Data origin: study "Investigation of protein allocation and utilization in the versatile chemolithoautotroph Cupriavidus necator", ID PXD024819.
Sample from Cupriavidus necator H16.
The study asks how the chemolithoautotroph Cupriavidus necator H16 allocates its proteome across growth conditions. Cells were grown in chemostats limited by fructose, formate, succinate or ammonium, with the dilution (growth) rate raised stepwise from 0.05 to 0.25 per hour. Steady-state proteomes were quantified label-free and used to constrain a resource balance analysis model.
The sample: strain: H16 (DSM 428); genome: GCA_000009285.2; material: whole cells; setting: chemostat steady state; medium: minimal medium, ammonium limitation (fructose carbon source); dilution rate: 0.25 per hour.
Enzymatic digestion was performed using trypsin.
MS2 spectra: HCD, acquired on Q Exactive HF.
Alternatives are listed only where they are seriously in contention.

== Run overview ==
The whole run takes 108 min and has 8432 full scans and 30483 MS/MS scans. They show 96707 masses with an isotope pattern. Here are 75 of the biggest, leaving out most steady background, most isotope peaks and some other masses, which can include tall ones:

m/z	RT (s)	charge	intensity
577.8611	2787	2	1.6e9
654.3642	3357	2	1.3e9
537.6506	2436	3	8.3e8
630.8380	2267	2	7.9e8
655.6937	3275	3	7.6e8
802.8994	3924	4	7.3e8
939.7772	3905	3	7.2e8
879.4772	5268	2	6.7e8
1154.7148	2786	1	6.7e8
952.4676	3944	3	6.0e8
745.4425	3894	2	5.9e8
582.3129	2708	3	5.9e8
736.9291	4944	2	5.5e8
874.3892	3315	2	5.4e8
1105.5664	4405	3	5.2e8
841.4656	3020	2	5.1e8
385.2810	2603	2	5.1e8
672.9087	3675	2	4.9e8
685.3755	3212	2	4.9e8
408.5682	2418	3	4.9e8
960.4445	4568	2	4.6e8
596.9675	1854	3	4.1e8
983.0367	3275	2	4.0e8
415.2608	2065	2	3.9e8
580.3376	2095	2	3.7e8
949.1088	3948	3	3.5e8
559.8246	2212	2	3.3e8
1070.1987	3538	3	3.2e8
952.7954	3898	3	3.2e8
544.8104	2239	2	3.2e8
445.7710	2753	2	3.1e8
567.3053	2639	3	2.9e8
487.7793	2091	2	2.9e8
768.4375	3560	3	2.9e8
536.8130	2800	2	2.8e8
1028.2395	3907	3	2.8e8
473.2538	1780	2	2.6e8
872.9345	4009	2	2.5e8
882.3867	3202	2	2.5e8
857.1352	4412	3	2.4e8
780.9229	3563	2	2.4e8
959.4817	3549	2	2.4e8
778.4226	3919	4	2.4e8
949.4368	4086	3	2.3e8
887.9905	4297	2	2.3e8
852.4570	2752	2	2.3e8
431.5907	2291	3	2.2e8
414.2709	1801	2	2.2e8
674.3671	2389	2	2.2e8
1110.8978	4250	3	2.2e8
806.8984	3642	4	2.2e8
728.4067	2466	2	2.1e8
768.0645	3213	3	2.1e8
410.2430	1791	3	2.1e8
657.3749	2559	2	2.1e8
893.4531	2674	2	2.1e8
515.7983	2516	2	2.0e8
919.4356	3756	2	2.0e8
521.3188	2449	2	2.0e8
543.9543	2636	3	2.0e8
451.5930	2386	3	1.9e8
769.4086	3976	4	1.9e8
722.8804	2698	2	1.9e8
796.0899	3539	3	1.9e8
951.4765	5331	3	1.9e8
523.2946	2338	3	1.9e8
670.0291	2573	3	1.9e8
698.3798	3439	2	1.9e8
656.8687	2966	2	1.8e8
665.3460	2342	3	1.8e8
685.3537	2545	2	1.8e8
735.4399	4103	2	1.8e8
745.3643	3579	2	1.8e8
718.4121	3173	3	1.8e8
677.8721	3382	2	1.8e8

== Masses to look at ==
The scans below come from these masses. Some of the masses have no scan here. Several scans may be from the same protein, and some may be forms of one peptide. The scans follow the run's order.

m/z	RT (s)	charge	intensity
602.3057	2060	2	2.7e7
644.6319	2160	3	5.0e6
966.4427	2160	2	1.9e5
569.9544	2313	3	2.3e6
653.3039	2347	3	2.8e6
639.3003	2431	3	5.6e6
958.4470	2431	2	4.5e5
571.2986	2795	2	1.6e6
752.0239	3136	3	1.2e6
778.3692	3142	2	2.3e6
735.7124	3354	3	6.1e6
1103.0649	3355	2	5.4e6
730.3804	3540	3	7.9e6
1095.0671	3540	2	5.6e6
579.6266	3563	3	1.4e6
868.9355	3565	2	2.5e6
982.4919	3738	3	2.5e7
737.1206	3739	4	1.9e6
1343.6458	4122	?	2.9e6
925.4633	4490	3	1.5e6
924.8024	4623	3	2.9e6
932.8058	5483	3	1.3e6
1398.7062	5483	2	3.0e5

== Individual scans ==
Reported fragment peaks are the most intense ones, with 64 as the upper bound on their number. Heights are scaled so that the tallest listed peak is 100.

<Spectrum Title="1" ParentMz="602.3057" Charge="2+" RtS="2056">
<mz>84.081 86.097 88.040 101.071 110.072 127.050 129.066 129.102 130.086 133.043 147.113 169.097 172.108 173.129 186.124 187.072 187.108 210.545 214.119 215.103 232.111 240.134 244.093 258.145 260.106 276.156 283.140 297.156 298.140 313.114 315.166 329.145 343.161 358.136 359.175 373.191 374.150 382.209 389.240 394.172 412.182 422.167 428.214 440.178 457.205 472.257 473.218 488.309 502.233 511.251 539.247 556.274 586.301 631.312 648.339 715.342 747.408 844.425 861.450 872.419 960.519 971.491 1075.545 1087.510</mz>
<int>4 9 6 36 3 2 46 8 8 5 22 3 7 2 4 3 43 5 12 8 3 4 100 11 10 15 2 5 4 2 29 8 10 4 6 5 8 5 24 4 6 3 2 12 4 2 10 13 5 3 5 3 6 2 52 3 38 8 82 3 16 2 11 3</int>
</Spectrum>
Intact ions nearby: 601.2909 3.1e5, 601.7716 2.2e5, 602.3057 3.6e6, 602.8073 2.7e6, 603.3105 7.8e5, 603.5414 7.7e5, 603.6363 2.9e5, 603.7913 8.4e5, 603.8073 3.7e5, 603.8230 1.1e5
Peptide call: GADVNVC[+57.0215]VLEK (99%)
Source protein: Electron transfer flavoprotein-ubiquinone oxidoreductase (fixC, Q0KC07)
Peak labels:
84.081  Imm-K-NH3
86.097  Imm-L/I
88.040  Imm-D
101.071  a2
129.066  b2
129.102  y1-H2O
130.086  y1-NH3
133.043  Imm-C(cam)
147.113  y1
186.124  internal VN-CO
187.072  internal AD
187.108  internal DV-CO
214.119  internal VN
215.103  internal DV
232.111  internal VC[+57.0215]-CO
244.093  b3
258.145  y2-H2O
260.106  internal VC[+57.0215]
276.156  y2
315.166  a4
329.145  internal DVN
343.161  b4
359.175  internal VC[+57.0215]V
373.191  internal C[+57.0215]VL
374.150  internal NVC[+57.0215]
389.240  y3
428.214  internal DVNV
440.178  b5-NH3
457.205  b5
472.257  internal VC[+57.0215]VL
473.218  internal VNVC[+57.0215]
488.309  y4
502.233  internal C[+57.0215]VLE
539.247  b6-NH3
556.274  b6
631.312  y5-NH3
648.339  y5
747.408  y6
844.425  y7-NH3
861.450  y7
960.519  y8
1075.545  y9

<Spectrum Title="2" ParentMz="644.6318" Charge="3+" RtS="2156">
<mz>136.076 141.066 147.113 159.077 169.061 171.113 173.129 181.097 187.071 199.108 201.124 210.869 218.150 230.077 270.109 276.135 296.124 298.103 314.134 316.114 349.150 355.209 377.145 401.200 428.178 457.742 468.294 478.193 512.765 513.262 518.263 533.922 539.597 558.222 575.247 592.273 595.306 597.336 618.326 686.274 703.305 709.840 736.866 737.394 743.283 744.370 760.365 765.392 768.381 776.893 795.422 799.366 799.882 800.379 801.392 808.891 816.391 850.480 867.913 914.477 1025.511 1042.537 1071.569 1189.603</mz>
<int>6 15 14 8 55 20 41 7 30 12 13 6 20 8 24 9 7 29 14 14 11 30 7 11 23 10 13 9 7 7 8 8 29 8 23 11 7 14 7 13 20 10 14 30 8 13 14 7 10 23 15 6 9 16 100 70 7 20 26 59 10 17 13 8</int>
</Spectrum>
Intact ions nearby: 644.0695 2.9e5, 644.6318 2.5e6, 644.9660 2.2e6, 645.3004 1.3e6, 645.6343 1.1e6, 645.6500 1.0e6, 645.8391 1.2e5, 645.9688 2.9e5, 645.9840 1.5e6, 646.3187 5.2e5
Peptide call: EGEPTDNFQLGM[+15.9949]ELHAK (99%)
Source protein: Electron transfer flavoprotein-ubiquinone oxidoreductase (fixC, Q0KC07)
Peak labels:
147.113  y1
159.077  a2
169.061  b2-H2O
171.113  internal LG
181.097  internal PT-H2O
187.071  b2
199.108  internal PT
201.124  y2-NH3
218.150  y2
230.077  internal DN
276.135  internal FQ
296.124  internal PTD-H2O
298.103  b3-H2O
314.134  internal PTD
316.114  b3
355.209  y3
377.145  internal DNF
401.200  y7++
428.178  internal PTDN
457.742  y8++
468.294  y4
478.193  internal TDNF
512.765  y9-H2O++
513.262  y9-NH3++
539.597  y14+++
575.247  internal PTDNF
595.306  y10++
597.336  y5
703.305  internal PTDNFQ
709.840  y12++
737.394  y7-CH4SO
743.283  b7
744.370  y6
760.365  y13++
776.893  y14-CH4SO++
799.882  y14-H2O++
800.379  y14-NH3++
801.392  y7
808.891  y14++
850.480  y8-CH4SO
914.477  y8
1025.511  y9-NH3
1042.537  y9
1189.603  y10

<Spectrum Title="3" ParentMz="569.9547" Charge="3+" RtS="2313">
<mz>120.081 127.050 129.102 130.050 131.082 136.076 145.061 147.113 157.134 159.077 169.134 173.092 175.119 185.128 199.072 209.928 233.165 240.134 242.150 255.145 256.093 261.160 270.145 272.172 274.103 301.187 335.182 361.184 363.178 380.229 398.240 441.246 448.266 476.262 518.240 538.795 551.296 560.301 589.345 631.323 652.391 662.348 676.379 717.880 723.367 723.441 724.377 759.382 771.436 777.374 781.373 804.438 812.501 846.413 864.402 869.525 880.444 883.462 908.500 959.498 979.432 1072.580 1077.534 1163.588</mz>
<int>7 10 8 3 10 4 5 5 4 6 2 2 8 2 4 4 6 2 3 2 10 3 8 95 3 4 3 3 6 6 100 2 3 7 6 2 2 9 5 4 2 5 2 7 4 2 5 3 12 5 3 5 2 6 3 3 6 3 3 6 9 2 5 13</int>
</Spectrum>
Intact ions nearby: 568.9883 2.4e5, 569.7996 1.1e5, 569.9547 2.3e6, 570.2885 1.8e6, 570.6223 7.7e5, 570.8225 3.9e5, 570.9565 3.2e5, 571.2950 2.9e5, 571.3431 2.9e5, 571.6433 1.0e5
Peptide call: GSEPGAHILSGAIMDPR (99%)
Source protein: Electron transfer flavoprotein-ubiquinone oxidoreductase (fixC, Q0KC07)
Peak labels:
127.050  b2-H2O
145.061  b2
175.119  y1
242.150  internal GAI
255.145  y2-NH3
256.093  b3-H2O
272.172  y2
274.103  b3
363.178  internal PGAH
476.262  internal PGAHI
518.240  y4
589.345  internal PGAHIL
631.323  y5
717.880  y14++
759.382  y7
846.413  y8
959.498  y9
1072.580  y10
1077.534  b12

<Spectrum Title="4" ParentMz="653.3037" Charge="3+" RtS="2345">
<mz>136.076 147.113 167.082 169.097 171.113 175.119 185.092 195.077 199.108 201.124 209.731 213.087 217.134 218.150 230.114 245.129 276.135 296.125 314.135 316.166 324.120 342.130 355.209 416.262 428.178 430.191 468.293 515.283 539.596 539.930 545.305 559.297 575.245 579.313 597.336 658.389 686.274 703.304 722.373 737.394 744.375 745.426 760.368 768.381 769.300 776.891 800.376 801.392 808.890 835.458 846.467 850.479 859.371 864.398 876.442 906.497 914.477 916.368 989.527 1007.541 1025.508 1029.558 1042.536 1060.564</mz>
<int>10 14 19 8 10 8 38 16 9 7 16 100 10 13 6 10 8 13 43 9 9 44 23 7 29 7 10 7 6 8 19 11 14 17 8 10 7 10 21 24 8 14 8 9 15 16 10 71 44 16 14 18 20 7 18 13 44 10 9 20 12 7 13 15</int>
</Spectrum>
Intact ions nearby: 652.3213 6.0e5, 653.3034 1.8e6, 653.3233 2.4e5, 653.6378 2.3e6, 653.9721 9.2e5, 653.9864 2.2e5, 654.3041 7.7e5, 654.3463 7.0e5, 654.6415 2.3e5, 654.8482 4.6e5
Relative to scan 2, the neutral mass is about 26.02 Da heavier. Recurring here: that scan's y5, y6, y7, y8, y9, y13++, y14++ and y14+++. Moved by the same mass: scan 2's b2 to 213.087, b3 to 342.130, b7 to 769.300.
Peptide call: [+26.0157]-EGEPTDNFQLGM[+15.9949]ELHAK (90%)
Source protein: Electron transfer flavoprotein-ubiquinone oxidoreductase (fixC, Q0KC07)
Peak labels:
147.113  y1
171.113  internal LG
185.092  a2
195.077  b2-H2O
199.108  internal PT
201.124  y2-NH3
213.087  b2
218.150  y2
276.135  internal FQ
314.135  a3
324.120  b3-H2O
342.130  b3
355.209  y3
428.178  internal PTDN
468.293  y4
539.596  y14+++
539.930  y14+++ isotope
575.245  internal PTDNF
597.336  y5
703.304  internal PTDNFQ
737.394  y7-CH4SO
744.375  y6
760.368  y13++
769.300  b7
776.891  y14-CH4SO++
800.376  y14-NH3++
801.392  y7
808.890  y14++
850.479  y8-CH4SO
914.477  y8
916.368  b8
1025.508  y9-NH3
1042.536  y9

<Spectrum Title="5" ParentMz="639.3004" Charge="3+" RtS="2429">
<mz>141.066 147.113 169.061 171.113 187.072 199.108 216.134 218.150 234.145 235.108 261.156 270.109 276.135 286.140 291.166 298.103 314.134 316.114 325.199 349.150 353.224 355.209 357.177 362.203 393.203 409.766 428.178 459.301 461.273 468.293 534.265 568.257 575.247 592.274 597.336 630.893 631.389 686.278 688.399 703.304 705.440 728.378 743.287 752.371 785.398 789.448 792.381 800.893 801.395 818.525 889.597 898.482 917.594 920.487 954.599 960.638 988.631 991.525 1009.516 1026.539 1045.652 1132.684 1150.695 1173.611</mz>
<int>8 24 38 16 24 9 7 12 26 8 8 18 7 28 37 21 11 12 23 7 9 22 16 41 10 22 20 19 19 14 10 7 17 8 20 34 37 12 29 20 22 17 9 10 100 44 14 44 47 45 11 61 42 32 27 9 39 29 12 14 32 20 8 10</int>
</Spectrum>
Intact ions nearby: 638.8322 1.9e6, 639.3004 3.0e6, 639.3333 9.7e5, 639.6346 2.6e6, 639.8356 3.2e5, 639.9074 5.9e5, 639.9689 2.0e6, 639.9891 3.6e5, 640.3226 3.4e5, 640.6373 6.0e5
Against scan 2, this peptide measures about 15.99 Da lighter. Shared peaks include that scan's b2, b3, b7, y1, y2, y3, y4 and y5. Moved by the same mass, divided by the ion's charge: that scan's y6 to 728.378, y7 to 785.398, y7++ to 393.203, y8 to 898.482, y9 to 1026.539.
Peptide call: EGEPTDNFQLGMELHAK (99%)
Source protein: Electron transfer flavoprotein-ubiquinone oxidoreductase (fixC, Q0KC07)
Peak labels:
147.113  y1
169.061  b2-H2O
187.072  b2
218.150  y2
298.103  b3-H2O
314.134  internal PTD
316.114  b3
355.209  y3
393.203  y7++
428.178  internal PTDN
468.293  y4
534.265  y14+++
575.247  internal PTDNF
597.336  y5
703.304  internal PTDNFQ
728.378  y6
743.287  b7
752.371  y13++
785.398  y7
792.381  y14-NH3++
800.893  y14++
801.395  y14++ isotope
898.482  y8
1009.516  y9-NH3
1026.539  y9
1173.611  y10

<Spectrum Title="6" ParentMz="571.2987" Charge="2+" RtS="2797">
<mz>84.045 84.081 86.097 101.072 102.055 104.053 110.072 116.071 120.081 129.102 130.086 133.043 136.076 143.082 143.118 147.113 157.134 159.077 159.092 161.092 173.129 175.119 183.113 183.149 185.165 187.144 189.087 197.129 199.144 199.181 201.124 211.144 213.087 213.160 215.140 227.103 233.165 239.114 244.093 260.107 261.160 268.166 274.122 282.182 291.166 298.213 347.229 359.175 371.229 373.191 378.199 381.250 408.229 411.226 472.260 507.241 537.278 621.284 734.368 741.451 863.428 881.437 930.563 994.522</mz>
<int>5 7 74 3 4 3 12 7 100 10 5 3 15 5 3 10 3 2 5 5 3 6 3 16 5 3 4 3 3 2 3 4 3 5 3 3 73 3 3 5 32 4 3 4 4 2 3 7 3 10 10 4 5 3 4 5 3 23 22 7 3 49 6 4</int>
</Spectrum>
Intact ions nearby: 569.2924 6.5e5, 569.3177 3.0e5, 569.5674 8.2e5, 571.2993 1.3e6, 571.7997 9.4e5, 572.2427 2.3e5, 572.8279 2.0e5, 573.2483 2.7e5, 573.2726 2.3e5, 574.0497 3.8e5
Peptide call: FLFLNESGSK (99%)
Source protein: Electron transfer flavoprotein-ubiquinone oxidoreductase (fixC, Q0KC07)
Peak labels:
84.045  Imm-E-H2O
84.081  Imm-K-NH3
86.097  Imm-L/I
102.055  Imm-E
120.081  Imm-F
129.102  y1-H2O
130.086  y1-NH3
147.113  y1
233.165  a2
244.093  internal NE
261.160  b2
291.166  y3
359.175  y7-NH3++
378.199  y4
408.229  b3
507.241  y5
621.284  y6
734.368  y7
863.428  y8-H2O
881.437  y8
994.522  y9

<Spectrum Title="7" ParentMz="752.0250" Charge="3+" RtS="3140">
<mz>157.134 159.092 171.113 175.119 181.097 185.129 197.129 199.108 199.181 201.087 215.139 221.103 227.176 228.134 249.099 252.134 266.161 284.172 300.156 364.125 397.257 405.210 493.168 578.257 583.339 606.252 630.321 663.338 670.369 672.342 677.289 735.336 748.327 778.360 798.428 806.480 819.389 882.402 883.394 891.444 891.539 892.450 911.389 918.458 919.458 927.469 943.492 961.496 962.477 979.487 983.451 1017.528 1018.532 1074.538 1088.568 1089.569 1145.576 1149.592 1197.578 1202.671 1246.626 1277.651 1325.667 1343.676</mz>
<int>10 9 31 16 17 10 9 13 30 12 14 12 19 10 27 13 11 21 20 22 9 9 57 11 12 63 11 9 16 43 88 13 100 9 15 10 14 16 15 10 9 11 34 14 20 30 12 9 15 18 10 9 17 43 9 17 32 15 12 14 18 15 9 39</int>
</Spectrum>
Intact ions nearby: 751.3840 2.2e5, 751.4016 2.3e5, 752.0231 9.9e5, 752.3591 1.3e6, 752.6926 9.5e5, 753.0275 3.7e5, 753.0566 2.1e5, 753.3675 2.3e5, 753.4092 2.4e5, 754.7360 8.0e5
Peptide call: [-17.0265]-QHDELAAYPTAFEQSWLHK (99%)
Source protein: Electron transfer flavoprotein-ubiquinone oxidoreductase (fixC, Q0KC07)
Peak labels:
157.134  internal LA-CO
159.092  Imm-W
171.113  internal PT-CO
181.097  internal PT-H2O
185.129  internal LA
199.108  internal PT
221.103  a2
249.099  b2
266.161  y2-H2O
284.172  y2
364.125  b3
397.257  y3
493.168  b4
578.257  a5
583.339  y4
606.252  b5
663.338  y11-H2O++
670.369  y5
672.342  y11++
677.289  b6
748.327  b7
798.428  y6
883.394  a8
911.389  b8
927.469  y7
1074.538  y8
1145.576  y9
1246.626  y10
1325.667  y11-H2O
1343.676  y11

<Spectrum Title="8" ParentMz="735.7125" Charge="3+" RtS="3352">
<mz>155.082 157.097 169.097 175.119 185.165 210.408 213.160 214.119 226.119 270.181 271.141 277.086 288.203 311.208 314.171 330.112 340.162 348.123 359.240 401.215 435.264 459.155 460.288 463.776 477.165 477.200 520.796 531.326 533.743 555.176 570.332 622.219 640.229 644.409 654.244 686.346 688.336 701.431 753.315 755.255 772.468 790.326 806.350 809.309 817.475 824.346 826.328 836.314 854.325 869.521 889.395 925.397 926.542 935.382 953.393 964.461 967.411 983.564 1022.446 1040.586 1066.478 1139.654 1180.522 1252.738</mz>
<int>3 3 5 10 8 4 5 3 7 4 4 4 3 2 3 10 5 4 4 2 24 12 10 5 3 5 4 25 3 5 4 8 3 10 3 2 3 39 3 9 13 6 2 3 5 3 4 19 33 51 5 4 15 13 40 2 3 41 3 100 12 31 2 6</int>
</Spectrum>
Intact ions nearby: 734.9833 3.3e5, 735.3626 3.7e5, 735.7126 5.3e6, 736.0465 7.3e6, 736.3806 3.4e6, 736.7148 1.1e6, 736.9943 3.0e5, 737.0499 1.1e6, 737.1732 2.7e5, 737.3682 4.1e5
Peptide call: EAM[+15.9949]EYDVVIVGGGPAGLATAIR (99%)
Source protein: Electron transfer flavoprotein-ubiquinone oxidoreductase (fixC, Q0KC07)
Peak labels:
155.082  internal GP
157.097  internal VG
169.097  internal PA
175.119  y1
185.165  internal VI-CO
213.160  internal VI
214.119  internal VGG
226.119  internal GPA
270.181  internal IVG
271.141  internal VGGG
277.086  internal M[+15.9949]E
288.203  y2
314.171  internal DVV
330.112  b3-H2O
348.123  b3
359.240  y3
435.264  y9++
459.155  b4-H2O
460.288  y4
463.776  y10++
477.165  b4
520.796  y12++
531.326  y5
555.176  internal M[+15.9949]EYD
570.332  y13++
622.219  b5-H2O
640.229  b5
644.409  y6
701.431  y7
755.255  b6
772.468  y8
790.326  b7-CH4SO
826.328  a7
836.314  b7-H2O
854.325  b7
869.521  y9
889.395  b8-CH4SO
925.397  a8
926.542  y10
935.382  b8-H2O
953.393  b8
983.564  y11
1040.586  y12
1066.478  b9
1139.654  y13
1252.738  y14

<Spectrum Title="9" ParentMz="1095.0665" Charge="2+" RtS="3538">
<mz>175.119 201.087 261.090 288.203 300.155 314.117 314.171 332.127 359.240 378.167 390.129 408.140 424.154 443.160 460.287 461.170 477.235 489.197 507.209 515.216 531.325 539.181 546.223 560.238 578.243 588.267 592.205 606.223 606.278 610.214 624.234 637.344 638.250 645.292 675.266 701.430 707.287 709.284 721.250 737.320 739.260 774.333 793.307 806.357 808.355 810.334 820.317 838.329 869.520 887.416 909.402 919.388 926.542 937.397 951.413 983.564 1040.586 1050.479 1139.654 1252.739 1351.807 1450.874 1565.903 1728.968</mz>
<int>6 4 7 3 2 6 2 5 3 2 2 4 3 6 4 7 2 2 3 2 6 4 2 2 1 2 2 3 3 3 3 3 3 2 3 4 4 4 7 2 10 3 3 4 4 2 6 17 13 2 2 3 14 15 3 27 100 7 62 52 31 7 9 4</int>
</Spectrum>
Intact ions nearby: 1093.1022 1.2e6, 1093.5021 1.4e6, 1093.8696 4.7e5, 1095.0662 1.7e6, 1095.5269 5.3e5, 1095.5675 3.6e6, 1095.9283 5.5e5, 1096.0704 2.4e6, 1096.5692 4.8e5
Compared with scan 8, this peptide measures about 16.00 Da lighter. Recurring here: that scan's y5, y7, y9, y10, y11, y12, y13 and y14. Shifted by that mass: scan 8's b3 to 332.127, b4 to 461.170, b5 to 624.234, b6 to 739.260, b7 to 838.329.
Peptide call: EAMEYDVVIVGGGPAGLATAIR (99%)
Source protein: Electron transfer flavoprotein-ubiquinone oxidoreductase (fixC, Q0KC07)
Peak labels:
175.119  y1
201.087  b2
261.090  internal ME
288.203  y2
314.117  b3-H2O
314.171  internal DVV
332.127  b3
359.240  y3
378.167  internal YDV
390.129  internal EYD-H2O
408.140  internal EYD
424.154  internal MEY
443.160  b4-H2O
460.287  y4
461.170  b4
477.235  internal YDVV
507.209  internal EYDV
531.325  y5
539.181  internal MEYD
606.223  b5-H2O
624.234  b5
701.430  y7
721.250  b6-H2O
739.260  b6
810.334  a7
820.317  b7-H2O
838.329  b7
869.520  y9
909.402  a8
919.388  b8-H2O
926.542  y10
937.397  b8
983.564  y11
1040.586  y12
1050.479  b9
1139.654  y13
1252.739  y14
1351.807  y15
1450.874  y16
1565.903  y17
1728.968  y18

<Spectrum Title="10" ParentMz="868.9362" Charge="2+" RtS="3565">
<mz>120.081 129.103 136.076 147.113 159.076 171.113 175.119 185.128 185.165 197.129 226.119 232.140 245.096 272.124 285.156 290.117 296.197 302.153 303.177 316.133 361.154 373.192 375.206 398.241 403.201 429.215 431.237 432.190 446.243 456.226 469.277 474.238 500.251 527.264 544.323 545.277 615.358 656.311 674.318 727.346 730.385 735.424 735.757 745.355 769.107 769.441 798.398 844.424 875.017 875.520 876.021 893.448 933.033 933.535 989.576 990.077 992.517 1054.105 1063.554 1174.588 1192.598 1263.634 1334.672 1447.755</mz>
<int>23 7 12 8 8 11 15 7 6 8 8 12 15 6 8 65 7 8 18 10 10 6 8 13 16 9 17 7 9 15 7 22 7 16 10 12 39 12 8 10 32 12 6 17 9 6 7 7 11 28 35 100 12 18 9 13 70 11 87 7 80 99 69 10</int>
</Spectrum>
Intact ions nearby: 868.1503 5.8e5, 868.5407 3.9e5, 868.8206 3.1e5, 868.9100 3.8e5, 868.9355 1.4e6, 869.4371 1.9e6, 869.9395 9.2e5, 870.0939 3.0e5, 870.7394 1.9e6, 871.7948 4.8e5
Peptide call: TGMLAAEAVYDALQAGR (99%)
Source protein: Electron transfer flavoprotein-ubiquinone oxidoreductase (fixC, Q0KC07)
Peak labels:
136.076  Imm-Y
159.076  b2
171.113  internal AV
175.119  y1
185.128  internal LA
232.140  y2
272.124  internal AAE
290.117  b3
302.153  internal GML
303.177  y3
373.192  internal GMLA
375.206  a4
403.201  b4
431.237  y4
446.243  a5
456.226  b5-H2O
474.238  b5
527.264  b6-H2O
544.323  y5
545.277  b6
615.358  y6
656.311  b7-H2O
674.318  b7
727.346  b8-H2O
730.385  y7
745.355  b8
844.424  b9
893.448  y8
992.517  y9
1063.554  y10
1174.588  y11-H2O
1192.598  y11
1263.634  y12
1334.672  y13
1447.755  y14

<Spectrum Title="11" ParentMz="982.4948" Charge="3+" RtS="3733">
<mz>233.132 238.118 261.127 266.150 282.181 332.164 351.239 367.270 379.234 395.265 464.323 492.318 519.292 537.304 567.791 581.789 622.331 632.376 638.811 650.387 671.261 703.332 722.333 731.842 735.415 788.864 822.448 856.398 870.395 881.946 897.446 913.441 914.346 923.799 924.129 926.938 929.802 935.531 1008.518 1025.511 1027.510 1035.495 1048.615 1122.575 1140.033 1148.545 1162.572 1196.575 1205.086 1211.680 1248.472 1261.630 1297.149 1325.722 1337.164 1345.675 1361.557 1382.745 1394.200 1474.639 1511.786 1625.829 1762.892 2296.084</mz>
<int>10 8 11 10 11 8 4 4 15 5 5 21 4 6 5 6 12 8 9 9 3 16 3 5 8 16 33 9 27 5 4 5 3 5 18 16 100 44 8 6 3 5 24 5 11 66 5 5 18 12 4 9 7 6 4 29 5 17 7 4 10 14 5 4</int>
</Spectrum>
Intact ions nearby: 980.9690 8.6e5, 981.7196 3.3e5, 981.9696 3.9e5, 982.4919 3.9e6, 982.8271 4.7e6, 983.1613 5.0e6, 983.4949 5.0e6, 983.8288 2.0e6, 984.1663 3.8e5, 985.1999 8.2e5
Peptide call: GTPPALLPEC[+57.0215]FHNEGNYIISLSNFVR (99%)
Source protein: Electron transfer flavoprotein-ubiquinone oxidoreductase (fixC, Q0KC07)
Peak labels:
238.118  b3-H2O
266.150  internal PPA
282.181  internal PAL
379.234  internal PPAL
395.265  internal PALL
492.318  internal PPALL
519.292  b6-H2O
537.304  b6
622.331  y5
632.376  b7-H2O
650.387  b7
671.261  internal PEC[+57.0215]FH
735.415  y6
822.448  y7
881.946  y15++
897.446  y23+++
929.802  y24+++
935.531  y8
1035.495  y17++
1048.615  y9
1140.033  y19-NH3++
1148.545  y19++
1162.572  b21++
1196.575  y20-NH3++
1205.086  y20++
1211.680  y10
1261.630  y21++
1297.149  y22++
1325.722  y11
1337.164  y23-NH3++
1345.675  y23++
1382.745  y12
1394.200  y24++
1511.786  y13
1625.829  y14
1762.892  y15
2296.084  y19

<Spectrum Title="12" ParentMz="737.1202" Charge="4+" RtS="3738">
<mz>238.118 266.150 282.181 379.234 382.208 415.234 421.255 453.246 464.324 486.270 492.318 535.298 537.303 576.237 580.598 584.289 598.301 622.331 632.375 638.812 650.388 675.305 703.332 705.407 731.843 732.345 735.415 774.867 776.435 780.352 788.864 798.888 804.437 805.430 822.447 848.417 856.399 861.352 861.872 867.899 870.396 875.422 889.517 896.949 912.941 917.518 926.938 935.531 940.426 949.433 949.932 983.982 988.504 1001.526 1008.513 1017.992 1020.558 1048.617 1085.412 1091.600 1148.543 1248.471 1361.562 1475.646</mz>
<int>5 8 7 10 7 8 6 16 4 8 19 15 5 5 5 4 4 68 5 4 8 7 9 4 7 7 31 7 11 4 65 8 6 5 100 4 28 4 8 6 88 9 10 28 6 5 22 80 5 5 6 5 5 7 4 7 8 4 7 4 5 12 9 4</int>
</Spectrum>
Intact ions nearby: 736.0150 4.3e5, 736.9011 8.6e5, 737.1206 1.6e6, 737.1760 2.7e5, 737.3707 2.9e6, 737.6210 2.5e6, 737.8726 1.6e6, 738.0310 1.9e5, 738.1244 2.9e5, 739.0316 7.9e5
The same neutral mass as scan 11, at another charge and at about the same time. Shared peaks include that scan's b6, b7, y5, y6, y7, y8, y9 and y19++.
Peptide call: GTPPALLPEC[+57.0215]FHNEGNYIISLSNFVR (90%)
Source protein: Electron transfer flavoprotein-ubiquinone oxidoreductase (fixC, Q0KC07)
Peak labels:
238.118  b3-H2O
266.150  internal PPA
282.181  internal PAL
379.234  internal PPAL
421.255  y3
492.318  internal PPALL
535.298  y4
537.303  b6
622.331  y5
632.375  b7-H2O
650.388  b7
735.415  y6
804.437  y7-H2O
822.447  y7
867.899  b16++
917.518  y8-H2O
935.531  y8
940.426  b17-H2O++
949.433  b17++
949.932  b17++ isotope
1048.617  y9
1148.543  y19++

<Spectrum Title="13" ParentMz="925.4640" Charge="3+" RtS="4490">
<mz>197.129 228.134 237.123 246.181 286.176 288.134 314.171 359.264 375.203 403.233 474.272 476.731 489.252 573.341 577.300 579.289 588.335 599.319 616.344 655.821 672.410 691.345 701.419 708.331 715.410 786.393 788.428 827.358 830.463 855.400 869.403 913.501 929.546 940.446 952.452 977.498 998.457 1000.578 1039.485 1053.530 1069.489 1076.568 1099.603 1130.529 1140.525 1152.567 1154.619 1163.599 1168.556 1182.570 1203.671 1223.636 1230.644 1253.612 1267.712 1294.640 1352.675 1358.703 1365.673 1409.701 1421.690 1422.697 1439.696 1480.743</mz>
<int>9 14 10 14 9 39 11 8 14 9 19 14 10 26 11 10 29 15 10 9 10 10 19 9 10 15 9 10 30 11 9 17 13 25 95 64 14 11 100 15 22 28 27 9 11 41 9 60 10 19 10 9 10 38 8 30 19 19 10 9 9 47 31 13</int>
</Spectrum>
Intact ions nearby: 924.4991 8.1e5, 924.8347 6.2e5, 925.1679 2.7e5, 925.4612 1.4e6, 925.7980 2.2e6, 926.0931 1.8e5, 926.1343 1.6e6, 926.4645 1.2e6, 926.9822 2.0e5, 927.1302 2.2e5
Peptide call: VAVGFVVGLDYTNPW[+3.9949]LSPFEEFQR (40%); else another sequence or form (60%)
Source protein: Electron transfer flavoprotein-ubiquinone oxidoreductase (fixC, Q0KC07), if the peptide is right
Peak labels:
228.134  internal AVG
375.203  internal AVGF
403.233  internal VGFV
474.272  b5
476.731  y7++
573.341  b6
579.289  y4
672.410  b7
708.331  y5
855.400  y6
952.452  y7
1039.485  y8
1152.567  y9
1421.690  y11-H2O
1439.696  y11

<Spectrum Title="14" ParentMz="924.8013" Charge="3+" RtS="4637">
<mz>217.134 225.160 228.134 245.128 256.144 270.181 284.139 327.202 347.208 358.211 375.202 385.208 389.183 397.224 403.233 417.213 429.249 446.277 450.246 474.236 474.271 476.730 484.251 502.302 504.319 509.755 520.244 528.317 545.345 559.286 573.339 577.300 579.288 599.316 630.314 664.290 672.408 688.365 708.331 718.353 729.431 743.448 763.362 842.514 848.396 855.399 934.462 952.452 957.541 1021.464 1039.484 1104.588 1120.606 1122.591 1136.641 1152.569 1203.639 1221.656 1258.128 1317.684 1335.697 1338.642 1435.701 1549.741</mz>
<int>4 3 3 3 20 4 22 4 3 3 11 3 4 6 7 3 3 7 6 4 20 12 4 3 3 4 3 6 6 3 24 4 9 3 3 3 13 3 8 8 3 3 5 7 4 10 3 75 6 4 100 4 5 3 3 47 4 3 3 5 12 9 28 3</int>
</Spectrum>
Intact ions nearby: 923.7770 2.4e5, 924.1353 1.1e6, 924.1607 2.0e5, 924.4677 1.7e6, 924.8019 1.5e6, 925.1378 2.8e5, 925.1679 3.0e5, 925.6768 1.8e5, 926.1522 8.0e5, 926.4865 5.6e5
Peptide call: VAVGFVVGLDYTNPWLSPFEEFQR selected as M+2 (99%)
Source protein: Electron transfer flavoprotein-ubiquinone oxidoreductase (fixC, Q0KC07)
Peak labels:
217.134  internal PF-CO
228.134  internal AVG
245.128  internal PF
256.144  internal PW-CO
270.181  b3
284.139  internal PW
327.202  b4
375.202  internal AVGF
385.208  internal VGLD
397.224  internal PWL
403.233  internal VGFV
446.277  a5
450.246  y3
474.271  b5
476.730  y7++
520.244  y8++
545.345  a6
573.339  b6
579.288  y4
672.408  b7
708.331  y5
718.353  y11++
729.431  b8
842.514  b9
855.399  y6
952.452  y7
957.541  b10
1021.464  y8-H2O
1039.484  y8
1120.606  b11
1152.569  y9
1203.639  b12-H2O
1221.656  b12
1317.684  b13-H2O
1335.697  b13
1338.642  y10
1435.701  y11
1549.741  y12

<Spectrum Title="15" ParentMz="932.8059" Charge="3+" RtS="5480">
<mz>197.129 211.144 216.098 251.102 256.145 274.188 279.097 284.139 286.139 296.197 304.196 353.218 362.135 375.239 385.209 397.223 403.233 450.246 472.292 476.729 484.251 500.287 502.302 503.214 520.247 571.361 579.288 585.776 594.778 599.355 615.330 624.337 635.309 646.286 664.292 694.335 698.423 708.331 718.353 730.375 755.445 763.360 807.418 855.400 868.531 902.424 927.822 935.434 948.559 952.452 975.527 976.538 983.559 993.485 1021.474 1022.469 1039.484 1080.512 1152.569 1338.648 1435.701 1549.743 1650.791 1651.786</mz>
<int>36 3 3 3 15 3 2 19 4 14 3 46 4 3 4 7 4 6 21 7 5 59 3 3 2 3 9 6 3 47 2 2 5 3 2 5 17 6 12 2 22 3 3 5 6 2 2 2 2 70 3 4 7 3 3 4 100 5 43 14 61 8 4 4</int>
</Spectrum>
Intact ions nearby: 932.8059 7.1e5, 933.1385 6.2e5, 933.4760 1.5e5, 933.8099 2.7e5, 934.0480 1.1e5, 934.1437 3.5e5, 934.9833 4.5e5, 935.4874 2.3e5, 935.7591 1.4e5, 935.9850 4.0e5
Peptide call: [+26.0157]-VAVGFVVGLDYTNPWLSPFEEFQR (90%)
Source protein: Electron transfer flavoprotein-ubiquinone oxidoreductase (fixC, Q0KC07)
Peak labels:
197.129  b2
216.098  internal TN
251.102  internal DY-CO
256.145  internal PW-CO
279.097  internal DY
284.139  internal PW
286.139  internal GLD
296.197  b3
353.218  b4
385.209  internal VGLD
397.223  internal PWL
403.233  internal VGFV
450.246  y3
472.292  a5
476.729  y7++
500.287  b5
503.214  internal PFEE
520.247  y8++
571.361  a6
579.288  y4
599.355  b6
698.423  b7
708.331  y5
718.353  y11++
755.445  b8
855.400  y6
868.531  b9
935.434  y7-NH3
952.452  y7
983.559  b10
1039.484  y8
1152.569  y9
1338.648  y10
1435.701  y11
1549.743  y12
1650.791  y13
1651.786  y13 isotope

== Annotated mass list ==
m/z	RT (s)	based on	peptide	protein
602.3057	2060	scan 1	GADVNVC[+57.0215]VLEK	fixC
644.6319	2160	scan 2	EGEPTDNFQLGM[+15.9949]ELHAK	fixC
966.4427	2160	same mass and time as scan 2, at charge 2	EGEPTDNFQLGM[+15.9949]ELHAK	fixC
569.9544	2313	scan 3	GSEPGAHILSGAIMDPR	fixC
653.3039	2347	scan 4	[+26.0157]-EGEPTDNFQLGM[+15.9949]ELHAK	fixC
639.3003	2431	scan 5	EGEPTDNFQLGMELHAK	fixC
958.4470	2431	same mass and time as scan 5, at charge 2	EGEPTDNFQLGMELHAK	fixC
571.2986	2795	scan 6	FLFLNESGSK	fixC
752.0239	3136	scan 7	[-17.0265]-QHDELAAYPTAFEQSWLHK	fixC
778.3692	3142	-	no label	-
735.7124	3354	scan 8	EAM[+15.9949]EYDVVIVGGGPAGLATAIR	fixC
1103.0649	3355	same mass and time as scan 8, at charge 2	EAM[+15.9949]EYDVVIVGGGPAGLATAIR	fixC
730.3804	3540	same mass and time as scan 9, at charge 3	EAMEYDVVIVGGGPAGLATAIR	fixC
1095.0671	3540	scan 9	EAMEYDVVIVGGGPAGLATAIR	fixC
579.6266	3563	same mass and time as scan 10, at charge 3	TGMLAAEAVYDALQAGR	fixC
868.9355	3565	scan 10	TGMLAAEAVYDALQAGR	fixC
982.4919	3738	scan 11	GTPPALLPEC[+57.0215]FHNEGNYIISLSNFVR	fixC
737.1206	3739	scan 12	GTPPALLPEC[+57.0215]FHNEGNYIISLSNFVR	fixC
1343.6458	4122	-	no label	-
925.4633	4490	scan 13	VAVGFVVGLDYTNPW[+3.9949]LSPFEEFQR (only a guess)	fixC, if the peptide is right
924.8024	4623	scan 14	VAVGFVVGLDYTNPWLSPFEEFQR selected as M+2	fixC
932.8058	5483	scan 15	[+26.0157]-VAVGFVVGLDYTNPWLSPFEEFQR	fixC
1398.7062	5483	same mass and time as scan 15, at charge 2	[+26.0157]-VAVGFVVGLDYTNPWLSPFEEFQR	fixC

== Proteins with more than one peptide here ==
- Scans 1, 2, 3, 4, 5, 6, 7, 8, 9, 10, 11, 12, 14 and 15: 9 peptides of Electron transfer flavoprotein-ubiquinone oxidoreductase (fixC, Q0KC07). These scans cover residues 14-35, 44-71, 96-131, 174-190, 267-290 and 354-389 of its 562 residues. Scan 13 may belong here too.